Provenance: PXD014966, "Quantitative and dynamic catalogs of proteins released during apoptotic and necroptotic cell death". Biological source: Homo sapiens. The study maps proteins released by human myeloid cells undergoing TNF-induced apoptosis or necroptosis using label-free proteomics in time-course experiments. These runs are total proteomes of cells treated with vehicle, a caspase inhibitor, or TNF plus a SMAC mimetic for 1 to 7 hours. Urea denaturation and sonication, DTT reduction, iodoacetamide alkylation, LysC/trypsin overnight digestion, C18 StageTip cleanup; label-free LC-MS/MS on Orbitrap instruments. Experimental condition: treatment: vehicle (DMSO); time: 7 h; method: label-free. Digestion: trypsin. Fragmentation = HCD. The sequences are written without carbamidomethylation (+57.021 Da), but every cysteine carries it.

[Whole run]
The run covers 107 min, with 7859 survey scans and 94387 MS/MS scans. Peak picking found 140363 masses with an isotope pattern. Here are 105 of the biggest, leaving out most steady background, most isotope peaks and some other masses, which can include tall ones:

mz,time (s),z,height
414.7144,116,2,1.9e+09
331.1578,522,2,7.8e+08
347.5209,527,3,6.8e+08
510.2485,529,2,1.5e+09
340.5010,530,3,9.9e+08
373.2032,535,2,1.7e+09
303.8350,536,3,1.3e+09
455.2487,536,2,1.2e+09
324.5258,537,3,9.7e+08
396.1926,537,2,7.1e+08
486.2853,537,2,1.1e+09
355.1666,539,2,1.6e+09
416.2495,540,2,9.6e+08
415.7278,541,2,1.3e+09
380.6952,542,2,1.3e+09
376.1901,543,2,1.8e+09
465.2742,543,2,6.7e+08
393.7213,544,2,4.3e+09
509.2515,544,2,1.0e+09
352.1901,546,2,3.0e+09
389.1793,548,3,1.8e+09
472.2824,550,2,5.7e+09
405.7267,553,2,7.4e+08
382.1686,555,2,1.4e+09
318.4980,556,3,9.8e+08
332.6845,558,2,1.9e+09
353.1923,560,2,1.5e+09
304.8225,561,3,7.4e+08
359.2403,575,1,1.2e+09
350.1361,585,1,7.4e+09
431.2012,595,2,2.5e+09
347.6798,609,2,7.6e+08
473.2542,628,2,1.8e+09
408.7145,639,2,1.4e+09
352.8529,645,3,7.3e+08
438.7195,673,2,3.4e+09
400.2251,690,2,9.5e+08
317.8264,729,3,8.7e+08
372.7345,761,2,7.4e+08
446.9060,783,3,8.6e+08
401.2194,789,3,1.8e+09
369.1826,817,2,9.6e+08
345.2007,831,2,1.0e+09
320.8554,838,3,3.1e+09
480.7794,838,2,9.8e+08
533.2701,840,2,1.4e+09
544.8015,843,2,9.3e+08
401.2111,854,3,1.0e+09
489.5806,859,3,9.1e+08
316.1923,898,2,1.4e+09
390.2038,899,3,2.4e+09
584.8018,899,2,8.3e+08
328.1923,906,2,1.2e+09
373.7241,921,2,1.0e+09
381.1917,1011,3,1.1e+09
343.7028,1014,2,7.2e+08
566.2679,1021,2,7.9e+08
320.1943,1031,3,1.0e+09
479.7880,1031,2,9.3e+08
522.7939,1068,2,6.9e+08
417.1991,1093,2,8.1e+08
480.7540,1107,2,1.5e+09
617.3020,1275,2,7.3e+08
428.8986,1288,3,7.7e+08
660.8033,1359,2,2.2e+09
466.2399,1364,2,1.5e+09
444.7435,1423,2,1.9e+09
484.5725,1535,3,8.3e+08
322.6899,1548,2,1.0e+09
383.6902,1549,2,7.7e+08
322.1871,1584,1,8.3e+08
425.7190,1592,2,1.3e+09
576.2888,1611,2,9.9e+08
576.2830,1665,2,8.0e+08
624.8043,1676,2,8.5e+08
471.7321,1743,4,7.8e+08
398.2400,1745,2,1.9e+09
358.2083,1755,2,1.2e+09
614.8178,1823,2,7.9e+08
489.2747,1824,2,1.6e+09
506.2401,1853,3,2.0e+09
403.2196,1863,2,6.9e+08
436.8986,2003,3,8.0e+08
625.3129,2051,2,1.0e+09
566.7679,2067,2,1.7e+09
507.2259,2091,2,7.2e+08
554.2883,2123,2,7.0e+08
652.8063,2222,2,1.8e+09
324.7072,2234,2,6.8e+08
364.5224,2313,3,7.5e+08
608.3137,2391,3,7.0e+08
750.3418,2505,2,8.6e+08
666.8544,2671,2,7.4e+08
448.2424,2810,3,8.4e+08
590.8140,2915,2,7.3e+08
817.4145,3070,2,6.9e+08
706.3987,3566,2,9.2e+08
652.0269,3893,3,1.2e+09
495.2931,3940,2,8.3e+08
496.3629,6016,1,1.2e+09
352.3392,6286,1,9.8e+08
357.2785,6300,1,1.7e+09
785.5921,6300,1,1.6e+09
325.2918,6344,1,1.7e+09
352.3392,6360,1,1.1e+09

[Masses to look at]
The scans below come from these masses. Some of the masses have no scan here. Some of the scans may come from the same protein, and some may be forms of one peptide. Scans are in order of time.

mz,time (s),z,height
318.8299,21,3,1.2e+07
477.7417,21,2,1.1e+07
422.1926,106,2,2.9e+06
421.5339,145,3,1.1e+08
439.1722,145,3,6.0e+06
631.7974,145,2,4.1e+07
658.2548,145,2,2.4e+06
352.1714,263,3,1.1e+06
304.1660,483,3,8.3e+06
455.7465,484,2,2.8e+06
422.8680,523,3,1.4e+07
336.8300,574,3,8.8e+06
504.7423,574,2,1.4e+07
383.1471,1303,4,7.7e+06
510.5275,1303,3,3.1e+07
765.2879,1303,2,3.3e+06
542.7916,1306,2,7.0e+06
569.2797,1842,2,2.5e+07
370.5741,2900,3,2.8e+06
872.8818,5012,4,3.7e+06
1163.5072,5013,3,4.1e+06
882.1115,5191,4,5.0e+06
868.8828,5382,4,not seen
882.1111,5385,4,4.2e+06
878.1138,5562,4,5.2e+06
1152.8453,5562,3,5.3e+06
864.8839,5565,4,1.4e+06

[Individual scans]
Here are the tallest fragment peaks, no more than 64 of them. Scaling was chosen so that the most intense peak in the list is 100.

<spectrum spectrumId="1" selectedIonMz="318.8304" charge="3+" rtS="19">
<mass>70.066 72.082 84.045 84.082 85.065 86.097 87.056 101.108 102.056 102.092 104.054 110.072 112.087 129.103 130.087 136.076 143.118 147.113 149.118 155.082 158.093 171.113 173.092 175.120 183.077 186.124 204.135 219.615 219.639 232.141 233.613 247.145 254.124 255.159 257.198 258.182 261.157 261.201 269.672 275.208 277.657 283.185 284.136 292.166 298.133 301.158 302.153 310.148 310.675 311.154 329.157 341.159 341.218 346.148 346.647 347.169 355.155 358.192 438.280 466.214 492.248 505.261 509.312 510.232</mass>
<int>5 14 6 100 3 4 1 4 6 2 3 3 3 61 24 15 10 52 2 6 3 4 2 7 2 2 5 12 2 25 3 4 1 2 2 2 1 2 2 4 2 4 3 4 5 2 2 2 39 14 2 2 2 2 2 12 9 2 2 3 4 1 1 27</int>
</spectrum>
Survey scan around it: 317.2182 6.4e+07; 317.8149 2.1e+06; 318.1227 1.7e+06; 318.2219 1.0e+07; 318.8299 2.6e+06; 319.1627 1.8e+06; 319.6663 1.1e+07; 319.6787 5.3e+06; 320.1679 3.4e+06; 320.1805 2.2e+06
Peptide matches:
  GRDHENVK	very high, 99%
Marked peaks: 72.08 imm V | 84.05 imm E-H2O | 84.08 imm K-NH3 | 87.06 imm N | 101.11 imm K | 102.06 imm E | 110.07 imm H | 112.09 imm R-NH3 | 129.10 y1-H2O | 130.09 y1-NH3 | 147.11 y1 | 233.61 b4++ | 298.13 b5++ | 329.16 b3 | 346.15 b6-H2O++ | 355.16 b6++ | 466.21 b4

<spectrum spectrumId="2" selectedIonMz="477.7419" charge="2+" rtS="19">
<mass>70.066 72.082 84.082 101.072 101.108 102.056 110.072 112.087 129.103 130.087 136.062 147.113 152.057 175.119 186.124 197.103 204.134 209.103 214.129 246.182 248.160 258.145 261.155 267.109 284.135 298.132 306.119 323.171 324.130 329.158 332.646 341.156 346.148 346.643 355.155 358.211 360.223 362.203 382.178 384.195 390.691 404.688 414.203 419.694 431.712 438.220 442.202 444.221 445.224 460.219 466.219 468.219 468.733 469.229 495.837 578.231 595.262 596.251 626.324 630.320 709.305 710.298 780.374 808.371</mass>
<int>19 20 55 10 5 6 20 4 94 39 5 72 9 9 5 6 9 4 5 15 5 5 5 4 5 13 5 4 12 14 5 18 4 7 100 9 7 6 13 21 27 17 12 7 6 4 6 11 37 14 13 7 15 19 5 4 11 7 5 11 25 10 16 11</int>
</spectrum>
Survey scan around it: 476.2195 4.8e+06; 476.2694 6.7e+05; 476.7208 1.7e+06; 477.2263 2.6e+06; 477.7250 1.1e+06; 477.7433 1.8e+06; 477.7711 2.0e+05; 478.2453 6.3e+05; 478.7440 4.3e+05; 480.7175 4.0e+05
The same neutral mass as scan 1, at another charge and at about the same time. Shared peaks include scan 1's b3, b4, b5++, b6++ and y1.
Peptide matches:
  GRDHENVK	very high, 99%
Marked peaks: 72.08 imm V | 84.08 imm K-NH3 | 101.11 imm K | 102.06 imm E | 110.07 imm H | 112.09 imm R-NH3 | 129.10 y1-H2O | 130.09 y1-NH3 | 147.11 y1 | 197.10 b2-NH3 | 214.13 b2 | 246.18 y2 | 267.11 int. HE | 298.13 b5++ | 329.16 b3 | 346.15 b6-H2O++ | 346.64 b6-NH3++ | 355.16 b6++ | 360.22 y3 | 404.69 b7++ | 438.22 a4 | 466.22 b4 | 468.73 prec-H2O++ | 469.23 prec-NH3++ | 578.23 b5-NH3 | 595.26 b5 | 626.32 y5 | 709.31 b6 | 780.37 a7 | 808.37 b7

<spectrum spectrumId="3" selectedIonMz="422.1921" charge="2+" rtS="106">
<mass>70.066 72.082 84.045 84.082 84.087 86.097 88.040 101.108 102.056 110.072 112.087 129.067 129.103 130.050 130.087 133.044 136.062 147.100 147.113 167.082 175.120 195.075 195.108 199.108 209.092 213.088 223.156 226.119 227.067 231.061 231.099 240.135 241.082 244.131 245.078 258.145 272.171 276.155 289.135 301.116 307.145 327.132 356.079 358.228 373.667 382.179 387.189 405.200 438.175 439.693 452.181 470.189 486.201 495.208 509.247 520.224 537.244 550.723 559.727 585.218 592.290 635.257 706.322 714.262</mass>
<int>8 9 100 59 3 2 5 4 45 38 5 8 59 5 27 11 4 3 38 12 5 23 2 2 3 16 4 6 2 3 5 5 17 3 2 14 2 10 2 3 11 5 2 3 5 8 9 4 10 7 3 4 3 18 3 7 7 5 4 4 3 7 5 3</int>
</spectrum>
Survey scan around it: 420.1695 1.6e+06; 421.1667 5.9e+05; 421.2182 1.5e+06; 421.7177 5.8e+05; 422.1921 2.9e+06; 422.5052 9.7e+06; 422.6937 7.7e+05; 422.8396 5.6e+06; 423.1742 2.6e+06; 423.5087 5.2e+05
Peptide matches:
  HGNEVCK	high, 95%
Marked peaks: 72.08 imm V | 84.05 imm E-H2O | 84.08 imm K-NH3 | 101.11 imm K | 102.06 imm E | 110.07 imm H | 129.10 y1-H2O | 130.09 y1-NH3 | 133.04 imm C(cam) | 147.11 y1 | 289.14 y2-H2O | 301.12 int. GNE | 307.15 y2 | 438.18 b4 | 509.25 a5 | 537.24 b5 | 706.32 y6

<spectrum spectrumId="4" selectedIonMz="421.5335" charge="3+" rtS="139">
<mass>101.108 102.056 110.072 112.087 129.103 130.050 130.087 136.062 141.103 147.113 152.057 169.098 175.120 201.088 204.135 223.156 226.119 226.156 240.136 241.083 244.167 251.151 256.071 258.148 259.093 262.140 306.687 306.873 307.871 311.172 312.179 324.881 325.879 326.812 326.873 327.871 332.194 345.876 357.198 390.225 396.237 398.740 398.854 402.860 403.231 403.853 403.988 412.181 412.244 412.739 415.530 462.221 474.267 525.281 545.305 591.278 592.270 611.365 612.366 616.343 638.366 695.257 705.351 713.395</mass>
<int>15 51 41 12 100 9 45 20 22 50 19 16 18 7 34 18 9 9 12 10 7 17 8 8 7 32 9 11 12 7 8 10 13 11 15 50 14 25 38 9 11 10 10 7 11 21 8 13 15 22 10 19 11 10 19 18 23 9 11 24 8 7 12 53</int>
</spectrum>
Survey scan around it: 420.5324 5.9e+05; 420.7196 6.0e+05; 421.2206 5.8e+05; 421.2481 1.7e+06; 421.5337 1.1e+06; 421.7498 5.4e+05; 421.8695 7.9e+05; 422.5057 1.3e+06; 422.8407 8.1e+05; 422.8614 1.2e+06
Peptide matches:
  RKEEEEAEDK	high, 90%
Marked peaks: 101.11 imm K | 102.06 imm E | 112.09 imm R-NH3 | 129.10 y1-H2O | 130.09 y1-NH3 | 147.11 y1 | 262.14 y2 | 396.24 b3-H2O | 415.53 prec-H2O+++ | 462.22 y4 | 525.28 b4-H2O

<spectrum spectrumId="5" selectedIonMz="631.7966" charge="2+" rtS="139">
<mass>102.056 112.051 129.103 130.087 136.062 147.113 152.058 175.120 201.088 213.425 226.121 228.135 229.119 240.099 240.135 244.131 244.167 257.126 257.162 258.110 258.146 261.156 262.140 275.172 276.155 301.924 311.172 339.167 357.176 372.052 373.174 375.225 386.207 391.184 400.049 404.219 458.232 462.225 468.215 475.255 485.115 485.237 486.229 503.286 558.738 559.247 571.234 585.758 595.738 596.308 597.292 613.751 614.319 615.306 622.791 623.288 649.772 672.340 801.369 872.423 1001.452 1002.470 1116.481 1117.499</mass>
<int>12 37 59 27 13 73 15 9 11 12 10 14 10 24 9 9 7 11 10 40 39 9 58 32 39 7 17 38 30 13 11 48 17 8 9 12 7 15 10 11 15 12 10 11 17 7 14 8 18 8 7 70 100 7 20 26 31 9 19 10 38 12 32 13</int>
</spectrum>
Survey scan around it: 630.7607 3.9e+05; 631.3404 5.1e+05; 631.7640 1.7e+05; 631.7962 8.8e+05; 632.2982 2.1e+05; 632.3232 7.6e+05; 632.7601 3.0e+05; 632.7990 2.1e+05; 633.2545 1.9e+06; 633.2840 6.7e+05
Same neutral mass as scan 4, at another charge and at about the same time. Shared peaks include that scan's y1, y2 and y4.
Peptide matches:
  RKEEEEAEDK	very high, 99%
Marked peaks: 102.06 imm E | 129.10 y1-H2O | 130.09 y1-NH3 | 147.11 y1 | 244.13 y2-H2O | 262.14 y2 | 373.17 y3-H2O | 391.18 y3 | 462.23 y4 | 558.74 b9++ | 622.79 prec-H2O++ | 623.29 prec-NH3++ | 672.34 b5 | 801.37 b6 | 872.42 b7 | 1001.45 b8 | 1116.48 b9

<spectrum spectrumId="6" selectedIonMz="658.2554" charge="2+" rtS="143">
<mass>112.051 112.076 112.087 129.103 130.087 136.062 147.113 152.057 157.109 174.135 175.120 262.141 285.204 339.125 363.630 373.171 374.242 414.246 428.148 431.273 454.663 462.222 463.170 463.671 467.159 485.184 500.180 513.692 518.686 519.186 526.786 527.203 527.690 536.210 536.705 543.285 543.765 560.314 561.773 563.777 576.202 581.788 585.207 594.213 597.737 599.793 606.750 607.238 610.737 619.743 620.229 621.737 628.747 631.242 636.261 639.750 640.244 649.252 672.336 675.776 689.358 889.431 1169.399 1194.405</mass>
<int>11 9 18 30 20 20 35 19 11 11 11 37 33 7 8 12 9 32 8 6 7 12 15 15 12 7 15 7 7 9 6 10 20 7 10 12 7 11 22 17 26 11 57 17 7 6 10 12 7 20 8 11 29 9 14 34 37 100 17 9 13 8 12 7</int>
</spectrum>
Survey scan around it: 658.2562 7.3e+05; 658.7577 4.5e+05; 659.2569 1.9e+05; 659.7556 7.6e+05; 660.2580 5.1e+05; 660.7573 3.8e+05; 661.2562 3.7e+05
Compared with scan 4, the neutral mass is about 52.92 Da heavier. The peaks in common include that scan's y1, y2 and y4.
Peptide matches:
  RKEEEEAEDK and an iron(III) ion in place of three protons (+52.911 Da), position not fixed by the fragments	high, 90%
Marked peaks: 112.09 imm R-NH3 | 129.10 y1-H2O | 130.09 y1-NH3 | 147.11 y1 | 262.14 y2 | 285.20 b2 | 373.17 y3-H2O | 414.25 b3 | 462.22 y4 | 463.17 b7++ | 463.67 b7++ 13C | 518.69 b8-H2O++ | 519.19 b8-H2O++ 13C | 527.69 b8++ | 543.29 b4 | 576.20 b9-H2O++ | 585.21 b9++ | 649.25 prec-H2O++ | 1169.40 b9

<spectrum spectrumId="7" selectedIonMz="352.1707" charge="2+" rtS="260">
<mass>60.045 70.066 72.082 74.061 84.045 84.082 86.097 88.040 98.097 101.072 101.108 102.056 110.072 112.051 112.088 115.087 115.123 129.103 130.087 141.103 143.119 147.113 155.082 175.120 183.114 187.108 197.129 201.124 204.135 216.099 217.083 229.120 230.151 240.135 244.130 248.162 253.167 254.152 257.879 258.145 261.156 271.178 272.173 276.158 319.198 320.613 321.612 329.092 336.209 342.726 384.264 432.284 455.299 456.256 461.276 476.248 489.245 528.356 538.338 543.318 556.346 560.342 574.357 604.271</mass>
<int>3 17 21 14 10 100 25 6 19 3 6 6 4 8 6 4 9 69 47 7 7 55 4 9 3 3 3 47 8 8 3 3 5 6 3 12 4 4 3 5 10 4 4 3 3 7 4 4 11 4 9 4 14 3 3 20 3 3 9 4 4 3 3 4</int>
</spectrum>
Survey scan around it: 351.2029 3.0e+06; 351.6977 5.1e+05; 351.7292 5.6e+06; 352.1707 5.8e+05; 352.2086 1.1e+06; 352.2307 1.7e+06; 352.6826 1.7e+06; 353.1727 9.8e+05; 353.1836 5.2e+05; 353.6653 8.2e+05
Peptide matches: unidentified

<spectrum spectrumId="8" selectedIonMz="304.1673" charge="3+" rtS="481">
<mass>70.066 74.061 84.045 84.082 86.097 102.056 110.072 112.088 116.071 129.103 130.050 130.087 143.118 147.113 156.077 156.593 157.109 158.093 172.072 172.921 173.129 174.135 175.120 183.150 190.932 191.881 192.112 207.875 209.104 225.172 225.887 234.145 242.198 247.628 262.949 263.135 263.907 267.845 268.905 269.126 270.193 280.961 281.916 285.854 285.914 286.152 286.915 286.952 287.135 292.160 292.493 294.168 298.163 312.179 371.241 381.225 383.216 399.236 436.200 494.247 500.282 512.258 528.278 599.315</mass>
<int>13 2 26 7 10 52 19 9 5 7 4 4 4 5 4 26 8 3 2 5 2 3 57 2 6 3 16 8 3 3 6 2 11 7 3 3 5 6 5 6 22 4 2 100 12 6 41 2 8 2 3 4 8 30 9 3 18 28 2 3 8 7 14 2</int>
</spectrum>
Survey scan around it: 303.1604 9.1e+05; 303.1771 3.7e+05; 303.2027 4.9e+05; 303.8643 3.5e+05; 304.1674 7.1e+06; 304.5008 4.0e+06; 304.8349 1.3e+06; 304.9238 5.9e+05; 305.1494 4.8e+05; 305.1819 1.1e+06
Peptide matches:
  RLEEAHR	very high, 99%
Marked peaks: 84.05 imm E-H2O | 86.10 imm L/I | 102.06 imm E | 110.07 imm H | 112.09 imm R-NH3 | 156.59 y2++ | 157.11 y1-H2O | 158.09 y1-NH3 | 175.12 y1 | 192.11 y3++ | 209.10 int. AH | 242.20 a2 | 247.63 y4-H2O++ | 270.19 b2 | 294.17 y2-H2O | 298.16 prec-H2O+++ | 312.18 y2 | 371.24 a3 | 381.23 b3-H2O | 383.22 y3 | 399.24 b3 | 494.25 y4-H2O | 500.28 a4 | 512.26 y4 | 528.28 b4 | 599.32 b5

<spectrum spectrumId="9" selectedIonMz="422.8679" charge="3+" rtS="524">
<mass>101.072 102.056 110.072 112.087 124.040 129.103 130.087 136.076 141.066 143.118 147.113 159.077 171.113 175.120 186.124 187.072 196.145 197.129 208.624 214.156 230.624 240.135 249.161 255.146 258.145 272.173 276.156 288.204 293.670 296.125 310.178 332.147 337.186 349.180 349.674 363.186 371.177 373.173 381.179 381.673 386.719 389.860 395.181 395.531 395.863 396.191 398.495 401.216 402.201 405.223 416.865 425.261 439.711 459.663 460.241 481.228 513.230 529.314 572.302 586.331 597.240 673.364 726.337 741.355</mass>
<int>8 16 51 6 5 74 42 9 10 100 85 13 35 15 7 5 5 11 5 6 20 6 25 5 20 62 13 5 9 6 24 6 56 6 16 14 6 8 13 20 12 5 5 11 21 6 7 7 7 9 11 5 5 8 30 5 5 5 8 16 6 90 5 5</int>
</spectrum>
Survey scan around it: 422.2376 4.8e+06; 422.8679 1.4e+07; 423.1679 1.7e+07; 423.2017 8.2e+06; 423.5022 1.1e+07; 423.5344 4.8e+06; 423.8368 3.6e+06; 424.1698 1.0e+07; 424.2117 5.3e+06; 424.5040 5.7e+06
Peptide matches:
  QLM[+15.9949]HSGHPSEK	very high, 99%
Marked peaks: 101.07 a1 | 102.06 imm E | 110.07 imm H | 129.10 y1-H2O | 130.09 y1-NH3 | 147.11 y1 | 214.16 a2 | 230.62 y4++ | 258.15 y2-H2O | 276.16 y2 | 363.19 y3 | 371.18 y7++ | 395.18 b7-H2O++ | 416.87 prec-H2O+++ | 439.71 y8++ | 460.24 y4 | 481.23 y9-CH4SO++ | 513.23 y9++ | 741.36 y7

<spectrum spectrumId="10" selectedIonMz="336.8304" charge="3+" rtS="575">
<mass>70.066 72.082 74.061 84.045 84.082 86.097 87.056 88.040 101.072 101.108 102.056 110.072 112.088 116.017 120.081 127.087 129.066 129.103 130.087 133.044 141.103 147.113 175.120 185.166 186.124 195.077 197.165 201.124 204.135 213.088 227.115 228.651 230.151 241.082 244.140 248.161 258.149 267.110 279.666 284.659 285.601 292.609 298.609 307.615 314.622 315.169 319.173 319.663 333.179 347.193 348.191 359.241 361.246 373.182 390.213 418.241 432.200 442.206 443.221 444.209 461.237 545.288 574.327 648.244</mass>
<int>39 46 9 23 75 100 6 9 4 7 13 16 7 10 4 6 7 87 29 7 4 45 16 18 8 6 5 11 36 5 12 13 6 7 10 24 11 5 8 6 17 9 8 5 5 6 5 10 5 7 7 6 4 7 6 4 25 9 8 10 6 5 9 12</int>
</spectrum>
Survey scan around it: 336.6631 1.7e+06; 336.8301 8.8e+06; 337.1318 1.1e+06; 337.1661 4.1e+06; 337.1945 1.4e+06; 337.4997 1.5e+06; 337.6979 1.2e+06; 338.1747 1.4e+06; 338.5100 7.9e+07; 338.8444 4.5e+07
Peptide matches:
  SRECDITK	very high, 99%
Marked peaks: 74.06 y1++ | 84.05 imm E-H2O | 84.08 imm K-NH3 | 86.10 imm L/I | 88.04 imm D | 101.11 imm K | 102.06 imm E | 112.09 imm R-NH3 | 129.10 y1-H2O | 130.09 y1-NH3 | 133.04 imm C(cam) | 147.11 y1 | 227.12 b2-NH3 | 230.15 y2-H2O | 244.14 b2 | 248.16 y2 | 267.11 b4++ | 361.25 y3 | 373.18 b3 | 648.24 b5

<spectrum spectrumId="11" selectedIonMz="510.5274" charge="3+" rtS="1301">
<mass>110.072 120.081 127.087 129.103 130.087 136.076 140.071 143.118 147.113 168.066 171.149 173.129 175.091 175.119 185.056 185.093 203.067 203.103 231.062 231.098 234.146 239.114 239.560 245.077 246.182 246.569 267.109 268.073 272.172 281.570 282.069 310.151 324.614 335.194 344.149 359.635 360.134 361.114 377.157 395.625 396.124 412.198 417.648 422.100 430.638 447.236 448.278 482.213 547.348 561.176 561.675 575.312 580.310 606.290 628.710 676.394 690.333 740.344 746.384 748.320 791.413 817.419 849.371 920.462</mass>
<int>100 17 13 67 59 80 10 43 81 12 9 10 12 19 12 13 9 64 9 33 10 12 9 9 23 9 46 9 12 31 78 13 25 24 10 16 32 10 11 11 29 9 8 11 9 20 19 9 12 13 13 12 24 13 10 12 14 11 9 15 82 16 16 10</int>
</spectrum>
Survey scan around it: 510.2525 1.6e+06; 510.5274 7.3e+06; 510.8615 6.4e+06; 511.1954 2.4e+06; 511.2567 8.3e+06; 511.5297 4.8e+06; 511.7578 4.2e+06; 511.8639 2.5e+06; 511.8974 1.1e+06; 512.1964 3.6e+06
Peptide matches:
  HEQNIDCGGGYVK + an iron(III) ion in place of three protons (+52.911 Da) (site open)	high, 90%
Marked peaks: 110.07 imm H | 129.10 y1-H2O | 130.09 y1-NH3 | 136.08 imm Y | 147.11 y1 | 246.18 y2 | 281.57 b4++ | 395.63 b6++ | 561.18 b10++ | 561.68 b10++ 13C | 580.31 y6 | 740.34 y7

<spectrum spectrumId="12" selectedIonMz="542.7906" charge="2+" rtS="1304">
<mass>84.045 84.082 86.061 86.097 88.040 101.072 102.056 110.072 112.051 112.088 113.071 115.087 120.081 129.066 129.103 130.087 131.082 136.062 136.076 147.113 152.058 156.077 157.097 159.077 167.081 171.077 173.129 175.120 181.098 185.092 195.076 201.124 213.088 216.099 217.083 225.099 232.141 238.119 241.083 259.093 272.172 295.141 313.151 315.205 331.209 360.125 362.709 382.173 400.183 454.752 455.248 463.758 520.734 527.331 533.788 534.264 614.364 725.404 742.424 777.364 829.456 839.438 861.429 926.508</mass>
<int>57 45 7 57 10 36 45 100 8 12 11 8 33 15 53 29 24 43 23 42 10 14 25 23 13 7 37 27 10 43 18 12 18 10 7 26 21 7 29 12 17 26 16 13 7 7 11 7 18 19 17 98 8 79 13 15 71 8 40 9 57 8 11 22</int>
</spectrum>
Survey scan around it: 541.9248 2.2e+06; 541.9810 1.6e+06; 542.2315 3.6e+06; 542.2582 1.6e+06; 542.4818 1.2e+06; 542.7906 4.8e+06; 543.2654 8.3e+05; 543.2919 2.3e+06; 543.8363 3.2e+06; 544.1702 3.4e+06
Peptide matches:
  GTPSQSPVVGR	very high, 99%
Marked peaks: 84.05 imm Q-NH3 | 101.07 imm Q | 112.09 imm R-NH3 | 131.08 a2 | 159.08 b2 | 175.12 y1 | 232.14 y2 | 238.12 b3-H2O | 295.14 int. PSQ-H2O | 313.15 int. PSQ | 331.21 y3 | 362.71 y7-H2O++ | 400.18 int. PSQS | 454.75 y9-H2O++ | 455.25 y9-NH3++ | 463.76 y9++ | 527.33 y5 | 533.79 prec-H2O++ | 614.36 y6 | 742.42 y7 | 829.46 y8 | 926.51 y9

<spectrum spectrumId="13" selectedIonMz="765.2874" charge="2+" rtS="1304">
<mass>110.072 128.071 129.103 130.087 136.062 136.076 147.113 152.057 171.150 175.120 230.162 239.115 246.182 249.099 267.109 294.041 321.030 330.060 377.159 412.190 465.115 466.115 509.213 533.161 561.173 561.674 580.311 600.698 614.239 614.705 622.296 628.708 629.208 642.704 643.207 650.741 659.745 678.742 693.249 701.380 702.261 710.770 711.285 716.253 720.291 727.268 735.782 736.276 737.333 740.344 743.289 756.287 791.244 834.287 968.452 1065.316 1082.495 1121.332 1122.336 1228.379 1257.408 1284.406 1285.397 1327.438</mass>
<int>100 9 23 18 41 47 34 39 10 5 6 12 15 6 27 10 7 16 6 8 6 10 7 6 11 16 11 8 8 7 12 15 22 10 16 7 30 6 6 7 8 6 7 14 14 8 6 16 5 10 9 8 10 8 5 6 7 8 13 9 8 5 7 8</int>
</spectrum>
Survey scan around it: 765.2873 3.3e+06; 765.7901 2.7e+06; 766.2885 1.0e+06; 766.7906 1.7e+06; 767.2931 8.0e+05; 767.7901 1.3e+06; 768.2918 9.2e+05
Same neutral mass as scan 11, in a different charge state and at about the same time. A modification may sit on another residue here, which would move the fragments between the two sites. Shared peaks include scan 11's b10++, y1, y2, y6 and y7.
Peptide matches:
  HEQNIDCGGGYVK with an iron(III) ion in place of three protons (+52.911 Da); the site is not settled	high, 90%
Marked peaks: 110.07 imm H | 129.10 y1-H2O | 130.09 y1-NH3 | 136.08 imm Y | 147.11 y1 | 239.12 a2 | 246.18 y2 | 249.10 b2-H2O | 267.11 b2 | 377.16 b3-H2O | 509.21 b4 | 561.17 b10++ | 580.31 y6 | 622.30 b5 | 642.70 b11++ | 740.34 y7 | 756.29 prec-H2O++ | 1121.33 b10 | 1284.41 b11

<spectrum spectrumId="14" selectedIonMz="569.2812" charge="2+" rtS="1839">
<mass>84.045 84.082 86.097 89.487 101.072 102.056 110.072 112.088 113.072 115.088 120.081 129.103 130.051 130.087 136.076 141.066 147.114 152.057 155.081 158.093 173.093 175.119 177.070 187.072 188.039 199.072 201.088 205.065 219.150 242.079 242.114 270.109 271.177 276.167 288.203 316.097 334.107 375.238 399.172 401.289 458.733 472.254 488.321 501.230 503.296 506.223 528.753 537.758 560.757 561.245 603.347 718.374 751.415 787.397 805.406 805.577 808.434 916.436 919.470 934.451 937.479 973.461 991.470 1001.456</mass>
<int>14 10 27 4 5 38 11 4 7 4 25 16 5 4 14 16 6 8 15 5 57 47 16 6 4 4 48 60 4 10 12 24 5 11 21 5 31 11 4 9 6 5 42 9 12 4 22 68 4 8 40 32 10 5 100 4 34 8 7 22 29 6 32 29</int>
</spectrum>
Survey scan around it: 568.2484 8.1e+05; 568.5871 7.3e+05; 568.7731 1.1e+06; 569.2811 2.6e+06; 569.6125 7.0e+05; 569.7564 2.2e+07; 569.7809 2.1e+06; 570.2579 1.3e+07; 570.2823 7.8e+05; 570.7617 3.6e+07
Peptide matches:
  AEEGFTQVTR	very high, 99%
Marked peaks: 84.05 imm E-H2O | 101.07 imm Q | 102.06 imm E | 112.09 imm R-NH3 | 120.08 imm F | 158.09 y1-NH3 | 173.09 a2 | 175.12 y1 | 201.09 b2 | 276.17 y2 | 375.24 y3 | 503.30 y4 | 751.42 y6 | 808.43 y7 | 919.47 y8-H2O | 937.48 y8
Another precursor seems to contribute: M[+15.9949]GESDDSILR [z=2] - 205.07 b2 | 288.20 y2 | 334.11 b3 | 401.29 y3 | 488.32 y4 | 603.35 y5 | 718.37 y6 | 805.41 y7 | 934.45 y8 | 991.47 y9

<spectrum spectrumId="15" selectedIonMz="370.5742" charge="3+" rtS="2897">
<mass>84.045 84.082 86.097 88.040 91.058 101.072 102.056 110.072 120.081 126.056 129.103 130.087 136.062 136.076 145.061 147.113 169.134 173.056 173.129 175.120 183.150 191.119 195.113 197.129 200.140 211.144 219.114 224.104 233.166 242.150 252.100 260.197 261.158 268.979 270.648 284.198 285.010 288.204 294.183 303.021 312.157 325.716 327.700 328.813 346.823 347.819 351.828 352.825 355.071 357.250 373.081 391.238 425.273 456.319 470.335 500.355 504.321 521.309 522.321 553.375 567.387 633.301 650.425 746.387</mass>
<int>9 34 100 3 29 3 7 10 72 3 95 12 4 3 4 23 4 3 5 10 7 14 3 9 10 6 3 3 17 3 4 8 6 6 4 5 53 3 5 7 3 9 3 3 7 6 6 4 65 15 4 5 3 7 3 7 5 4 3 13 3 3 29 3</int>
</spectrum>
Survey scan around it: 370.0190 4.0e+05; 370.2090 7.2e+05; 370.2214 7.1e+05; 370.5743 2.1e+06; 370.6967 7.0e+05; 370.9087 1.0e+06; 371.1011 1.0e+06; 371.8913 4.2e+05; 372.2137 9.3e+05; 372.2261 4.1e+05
Peptide matches:
  LFAKPPPVIK	very high, 98%
Marked peaks: 84.08 imm K-NH3 | 86.10 imm L/I | 120.08 imm F | 129.10 y1-H2O | 130.09 y1-NH3 | 147.11 y1 | 233.17 a2 | 260.20 y2 | 261.16 b2 | 294.18 int. PPV | 325.72 y6++ | 327.70 b6++ | 391.24 int. PPPV | 456.32 y4 | 504.32 int. PPPVI | 553.38 y5 | 650.43 y6

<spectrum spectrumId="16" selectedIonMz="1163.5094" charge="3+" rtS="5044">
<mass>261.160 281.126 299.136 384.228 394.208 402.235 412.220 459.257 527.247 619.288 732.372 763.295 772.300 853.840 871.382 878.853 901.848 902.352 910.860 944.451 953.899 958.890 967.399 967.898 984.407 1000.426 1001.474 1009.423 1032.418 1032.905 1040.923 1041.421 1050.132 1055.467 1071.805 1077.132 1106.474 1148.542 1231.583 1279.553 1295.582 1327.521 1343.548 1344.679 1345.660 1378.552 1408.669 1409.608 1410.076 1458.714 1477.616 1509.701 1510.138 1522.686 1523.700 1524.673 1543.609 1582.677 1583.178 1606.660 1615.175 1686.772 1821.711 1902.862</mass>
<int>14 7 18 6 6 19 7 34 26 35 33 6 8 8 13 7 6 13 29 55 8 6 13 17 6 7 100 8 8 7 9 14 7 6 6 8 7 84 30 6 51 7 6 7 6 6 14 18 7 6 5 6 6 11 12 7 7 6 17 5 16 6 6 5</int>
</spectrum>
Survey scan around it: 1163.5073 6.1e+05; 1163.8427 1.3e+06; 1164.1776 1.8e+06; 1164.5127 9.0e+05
Peptide matches:
  LFPNSLDQTDM[+15.9949]HGDSEYNIM[+15.9949]FGPDICGPGTK	high, 90%
Marked peaks: 261.16 b2 | 281.13 int. PNS-H2O | 299.14 int. PNS | 384.23 y4-H2O | 402.24 y4 | 412.22 int. PNSL | 459.26 y5 | 527.25 int. PNSLD | 619.29 y6 | 732.37 y7 | 944.45 y9 | 1000.43 y18-NH3++ | 1001.47 y10 | 1032.42 b18-NH3++ | 1040.92 b18++ | 1041.42 b18++ 13C | 1148.54 y11 | 1231.58 y12-CH4SO | 1295.58 y12 | 1408.67 y13 | 1458.71 y14-CH4SO

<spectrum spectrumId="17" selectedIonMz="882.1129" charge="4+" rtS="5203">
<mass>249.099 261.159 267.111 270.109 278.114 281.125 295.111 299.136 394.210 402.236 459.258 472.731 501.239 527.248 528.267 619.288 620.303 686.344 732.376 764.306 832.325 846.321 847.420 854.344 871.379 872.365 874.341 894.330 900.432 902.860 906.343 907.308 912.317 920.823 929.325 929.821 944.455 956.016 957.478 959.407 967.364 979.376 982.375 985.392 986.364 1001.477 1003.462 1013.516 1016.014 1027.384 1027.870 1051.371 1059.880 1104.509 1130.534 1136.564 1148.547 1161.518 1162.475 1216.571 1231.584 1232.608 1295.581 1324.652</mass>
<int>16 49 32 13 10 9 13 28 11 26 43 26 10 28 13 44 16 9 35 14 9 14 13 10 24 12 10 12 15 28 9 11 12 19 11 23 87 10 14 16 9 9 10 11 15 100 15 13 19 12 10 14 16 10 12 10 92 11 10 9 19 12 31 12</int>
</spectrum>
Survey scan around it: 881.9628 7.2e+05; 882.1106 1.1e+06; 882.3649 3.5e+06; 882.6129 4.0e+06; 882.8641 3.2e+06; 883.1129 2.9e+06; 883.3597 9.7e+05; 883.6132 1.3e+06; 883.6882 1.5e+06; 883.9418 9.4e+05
Peptide matches:
  LFPNSLDQTDMHGDSEYNIM[+15.9949]FGPDICGPGTK plus an iron(III) ion in place of three protons (+52.911 Da), site not determined	very low, 35%
Marked peaks: 261.16 b2 | 270.11 int. GPD | 278.11 int. YN | 281.13 int. PNS-H2O | 295.11 int. M[+15.9949]F | 299.14 int. PNS | 402.24 y4 | 459.26 y5 | 472.73 y9++ | 501.24 y10++ | 527.25 int. PNSLD | 619.29 y6 | 732.38 y7 | 912.32 b16-NH3++ | 944.46 y9 | 1001.48 y10 | 1130.53 y11-H2O | 1148.55 y11 | 1231.58 y12-CH4SO | 1295.58 y12

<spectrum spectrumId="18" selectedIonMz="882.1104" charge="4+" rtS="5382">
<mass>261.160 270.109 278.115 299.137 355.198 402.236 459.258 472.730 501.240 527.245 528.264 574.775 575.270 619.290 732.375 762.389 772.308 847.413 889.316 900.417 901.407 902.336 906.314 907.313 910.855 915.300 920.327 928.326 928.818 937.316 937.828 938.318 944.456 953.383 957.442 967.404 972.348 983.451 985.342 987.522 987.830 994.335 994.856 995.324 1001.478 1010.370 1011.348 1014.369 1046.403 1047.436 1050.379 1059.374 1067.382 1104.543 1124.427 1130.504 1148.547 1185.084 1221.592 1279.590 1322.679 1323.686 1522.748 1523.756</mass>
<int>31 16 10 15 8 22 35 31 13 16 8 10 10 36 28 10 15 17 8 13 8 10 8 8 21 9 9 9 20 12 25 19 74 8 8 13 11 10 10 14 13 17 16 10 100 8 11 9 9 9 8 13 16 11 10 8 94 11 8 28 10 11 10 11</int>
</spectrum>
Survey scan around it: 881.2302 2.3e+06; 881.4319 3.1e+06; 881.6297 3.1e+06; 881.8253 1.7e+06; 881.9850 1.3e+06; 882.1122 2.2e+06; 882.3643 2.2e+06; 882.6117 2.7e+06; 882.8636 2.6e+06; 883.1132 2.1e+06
Peptide matches:
  LFPNSLDQTDM[+15.9949]HGDSEYNIMFGPDICGPGTK with an iron(III) ion in place of three protons (+52.911 Da); the site is not settled	low, 40%
Marked peaks: 261.16 b2 | 270.11 int. GPD | 278.12 int. YN | 299.14 int. PNS | 402.24 y4 | 459.26 y5 | 472.73 y9++ | 501.24 y10++ | 527.25 int. PNSLD | 574.78 y11++ | 619.29 y6 | 732.38 y7 | 847.41 y8 | 920.33 b16-NH3++ | 944.46 y9 | 983.45 y10-H2O | 1001.48 y10 | 1010.37 b17++ | 1067.38 b18++ | 1124.43 y20++ | 1148.55 y11 | 1279.59 y12

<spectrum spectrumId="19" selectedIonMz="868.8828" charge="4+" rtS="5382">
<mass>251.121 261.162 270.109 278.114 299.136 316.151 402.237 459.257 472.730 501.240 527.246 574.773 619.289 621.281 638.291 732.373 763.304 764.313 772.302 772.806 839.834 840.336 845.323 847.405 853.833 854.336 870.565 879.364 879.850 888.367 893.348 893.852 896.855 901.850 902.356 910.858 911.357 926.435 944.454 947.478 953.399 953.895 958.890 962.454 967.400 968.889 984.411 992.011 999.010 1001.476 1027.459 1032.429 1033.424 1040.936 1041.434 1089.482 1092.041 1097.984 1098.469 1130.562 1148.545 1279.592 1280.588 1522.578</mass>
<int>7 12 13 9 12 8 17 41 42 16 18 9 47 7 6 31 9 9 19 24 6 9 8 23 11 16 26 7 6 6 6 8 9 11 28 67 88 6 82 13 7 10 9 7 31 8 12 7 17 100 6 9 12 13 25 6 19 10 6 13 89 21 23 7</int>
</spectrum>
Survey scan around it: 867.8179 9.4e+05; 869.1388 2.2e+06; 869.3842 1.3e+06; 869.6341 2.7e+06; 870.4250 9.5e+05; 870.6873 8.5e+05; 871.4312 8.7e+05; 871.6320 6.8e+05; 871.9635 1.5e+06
Against scan 16, this peptide measures about 16.00 Da lighter. Recurring here: that scan's b18++, y4, y5, y6, y7, y9, y10 and y11. Shifted by that mass: scan 16's y12 to 1279.59.
Peptide matches:
  LFPNSLDQTDM[+15.9949]HGDSEYNIMFGPDICGPGTK	high, 90%
Marked peaks: 261.16 b2 | 270.11 int. GPD | 278.11 int. YN | 299.14 int. PNS | 316.15 int. SLD | 402.24 y4 | 459.26 y5 | 472.73 y9++ | 501.24 y10++ | 527.25 int. PNSLD | 574.77 y11++ | 619.29 y6 | 732.37 y7 | 847.41 y8 | 926.44 y9-H2O | 944.45 y9 | 1001.48 y10 | 1032.43 b18-NH3++ | 1040.94 b18++ | 1041.43 b18++ 13C | 1089.48 y20-NH3++ | 1097.98 y20++ | 1148.55 y11 | 1279.59 y12 | 1280.59 y12 13C

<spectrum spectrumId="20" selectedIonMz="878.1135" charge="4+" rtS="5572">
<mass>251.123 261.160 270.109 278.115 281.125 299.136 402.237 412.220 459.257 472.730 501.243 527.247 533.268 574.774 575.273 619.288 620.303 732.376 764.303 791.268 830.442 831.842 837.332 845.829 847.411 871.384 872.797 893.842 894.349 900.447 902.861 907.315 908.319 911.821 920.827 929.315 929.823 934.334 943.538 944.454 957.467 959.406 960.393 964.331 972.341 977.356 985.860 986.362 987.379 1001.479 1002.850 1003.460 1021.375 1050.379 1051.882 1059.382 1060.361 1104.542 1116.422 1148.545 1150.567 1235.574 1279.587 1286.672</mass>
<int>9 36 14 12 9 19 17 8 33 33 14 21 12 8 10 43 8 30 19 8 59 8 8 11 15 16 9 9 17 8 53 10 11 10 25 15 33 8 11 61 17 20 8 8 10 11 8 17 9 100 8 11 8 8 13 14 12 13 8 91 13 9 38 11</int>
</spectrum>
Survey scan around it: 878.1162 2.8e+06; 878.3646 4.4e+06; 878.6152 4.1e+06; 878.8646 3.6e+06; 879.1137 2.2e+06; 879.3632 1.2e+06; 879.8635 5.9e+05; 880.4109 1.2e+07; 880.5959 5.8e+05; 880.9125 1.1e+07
Peptide matches:
  LFPNSLDQTDMHGDSEYNIMFGPDICGPGTK and an iron(III) ion in place of three protons (+52.911 Da), position not fixed by the fragments	low, 40%
Marked peaks: 261.16 b2 | 270.11 int. GPD | 278.12 int. YN | 281.13 int. PNS-H2O | 299.14 int. PNS | 402.24 y4 | 412.22 int. PNSL | 459.26 y5 | 472.73 y9++ | 501.24 y10++ | 527.25 int. PNSLD | 574.77 y11++ | 575.27 y11++ 13C | 619.29 y6 | 732.38 y7 | 847.41 y8 | 911.82 b16-H2O++ | 920.83 b16++ | 944.45 y9 | 1001.48 y10 | 1050.38 b18-H2O++ | 1059.38 b18++ | 1148.55 y11 | 1279.59 y12

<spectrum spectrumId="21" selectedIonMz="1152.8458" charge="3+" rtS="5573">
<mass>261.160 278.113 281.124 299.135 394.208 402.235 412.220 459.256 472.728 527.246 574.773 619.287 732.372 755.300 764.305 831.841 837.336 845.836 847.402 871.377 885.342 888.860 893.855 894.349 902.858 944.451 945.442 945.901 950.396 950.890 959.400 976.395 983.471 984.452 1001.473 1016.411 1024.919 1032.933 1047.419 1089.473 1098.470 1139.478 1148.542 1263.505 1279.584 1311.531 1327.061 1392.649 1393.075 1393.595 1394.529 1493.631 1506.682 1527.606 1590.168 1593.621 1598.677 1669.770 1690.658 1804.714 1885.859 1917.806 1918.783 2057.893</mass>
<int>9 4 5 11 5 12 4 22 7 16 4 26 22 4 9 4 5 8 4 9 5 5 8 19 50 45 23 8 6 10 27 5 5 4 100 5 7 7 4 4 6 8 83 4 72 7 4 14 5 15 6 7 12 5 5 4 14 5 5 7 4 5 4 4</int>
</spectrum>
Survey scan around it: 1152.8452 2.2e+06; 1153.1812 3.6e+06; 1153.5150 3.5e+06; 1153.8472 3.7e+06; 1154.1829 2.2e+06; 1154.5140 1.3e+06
Relative to scan 19, this peptide measures about 15.99 Da lighter. Shared peaks include scan 19's y7, y8, y9, y9++, y10, y11, y11++ and y12. Moved by the same mass, divided by the ion's charge: that scan's b18++ to 1032.93.
Peptide matches:
  LFPNSLDQTDMHGDSEYNIMFGPDICGPGTK	very high, 99%
Marked peaks: 261.16 b2 | 278.11 int. YN | 281.12 int. PNS-H2O | 299.14 int. PNS | 402.24 y4 | 412.22 int. PNSL | 459.26 y5 | 472.73 y9++ | 527.25 int. PNSLD | 574.77 y11++ | 619.29 y6 | 732.37 y7 | 847.40 y8 | 944.45 y9 | 984.45 y10-NH3 | 1001.47 y10 | 1032.93 b18++ | 1089.47 b19++ | 1148.54 y11 | 1279.58 y12 | 1327.06 y24-NH3++ | 1393.08 y25++ | 1590.17 y29-NH3++ | 1598.68 y29++ | 1669.77 y15 | 1885.86 y17 | 2057.89 y19

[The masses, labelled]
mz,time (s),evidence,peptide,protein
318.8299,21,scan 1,GRDHENVK,PPIG
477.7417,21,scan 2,GRDHENVK,PPIG
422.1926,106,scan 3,HGNEVCK,AGFG1
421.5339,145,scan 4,RKEEEEAEDK,CALR
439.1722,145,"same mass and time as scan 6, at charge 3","RKEEEEAEDK and an iron(III) ion in place of three protons (+52.911 Da), position not fixed by the fragments",CALR
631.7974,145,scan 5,RKEEEEAEDK,CALR
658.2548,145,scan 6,RKEEEEAEDK with an iron(III) ion in place of three protons (+52.911 Da); the site is not settled,CALR
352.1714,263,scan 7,unlabelled,-
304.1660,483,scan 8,RLEEAHR,SPTBN1
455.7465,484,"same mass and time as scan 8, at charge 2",RLEEAHR,SPTBN1
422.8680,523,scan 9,QLM[+15.9949]HSGHPSEK,SPTBN1
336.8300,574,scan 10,SRECDITK,PPIG
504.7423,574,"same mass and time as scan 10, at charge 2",SRECDITK,PPIG
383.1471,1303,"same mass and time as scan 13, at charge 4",HEQNIDCGGGYVK with an iron(III) ion in place of three protons (+52.911 Da); the site is not settled,CALR
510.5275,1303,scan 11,HEQNIDCGGGYVK + an iron(III) ion in place of three protons (+52.911 Da) (site open),CALR
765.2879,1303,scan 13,HEQNIDCGGGYVK with an iron(III) ion in place of three protons (+52.911 Da); the site is not settled,CALR
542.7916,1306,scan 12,GTPSQSPVVGR,AGFG1
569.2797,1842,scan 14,AEEGFTQVTR,PNO1
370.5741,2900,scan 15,LFAKPPPVIK,DHX37
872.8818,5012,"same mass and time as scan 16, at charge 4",LFPNSLDQTDM[+15.9949]HGDSEYNIM[+15.9949]FGPDICGPGTK,CALR
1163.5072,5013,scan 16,LFPNSLDQTDM[+15.9949]HGDSEYNIM[+15.9949]FGPDICGPGTK,CALR
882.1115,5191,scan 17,"LFPNSLDQTDMHGDSEYNIM[+15.9949]FGPDICGPGTK plus an iron(III) ion in place of three protons (+52.911 Da), site not determined (only a guess)","CALR, if the peptide is right"
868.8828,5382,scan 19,LFPNSLDQTDM[+15.9949]HGDSEYNIMFGPDICGPGTK,CALR
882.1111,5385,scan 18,"LFPNSLDQTDM[+15.9949]HGDSEYNIMFGPDICGPGTK plus an iron(III) ion in place of three protons (+52.911 Da), site not determined (only a guess)","CALR, if the peptide is right"
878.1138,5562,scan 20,"LFPNSLDQTDMHGDSEYNIMFGPDICGPGTK, carrying an iron(III) ion in place of three protons (+52.911 Da) at an undetermined site (only a guess)","CALR, if the peptide is right"
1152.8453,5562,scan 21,LFPNSLDQTDMHGDSEYNIMFGPDICGPGTK,CALR
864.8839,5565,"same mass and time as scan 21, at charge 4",LFPNSLDQTDMHGDSEYNIMFGPDICGPGTK,CALR

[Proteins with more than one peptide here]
- Scans 1, 2 and 10: 2 peptides of Peptidyl-prolyl cis-trans isomerase G (PPIG, Q13427). These scans cover residues 491-498 and 546-553 of its 754 residues.
- Scans 3 and 12: 2 peptides of Arf-GAP domain and FG repeat-containing protein 1 (AGFG1, P52594). These scans cover residues 84-90 and 176-186 of its 562 residues.
- Scans 4, 5, 6, 11, 13, 16, 19 and 21: 3 peptides of Calreticulin (CALR, P27797). These scans cover residues 99-142 and 376-385 of its 417 residues. Scans 17, 18 and 20 may belong here too.
- Scans 8 and 9: 2 peptides of Spectrin beta chain, non-erythrocytic 1 (SPTBN1, Q01082). These scans cover residues 914-924 and 1587-1593 of its 2364 residues.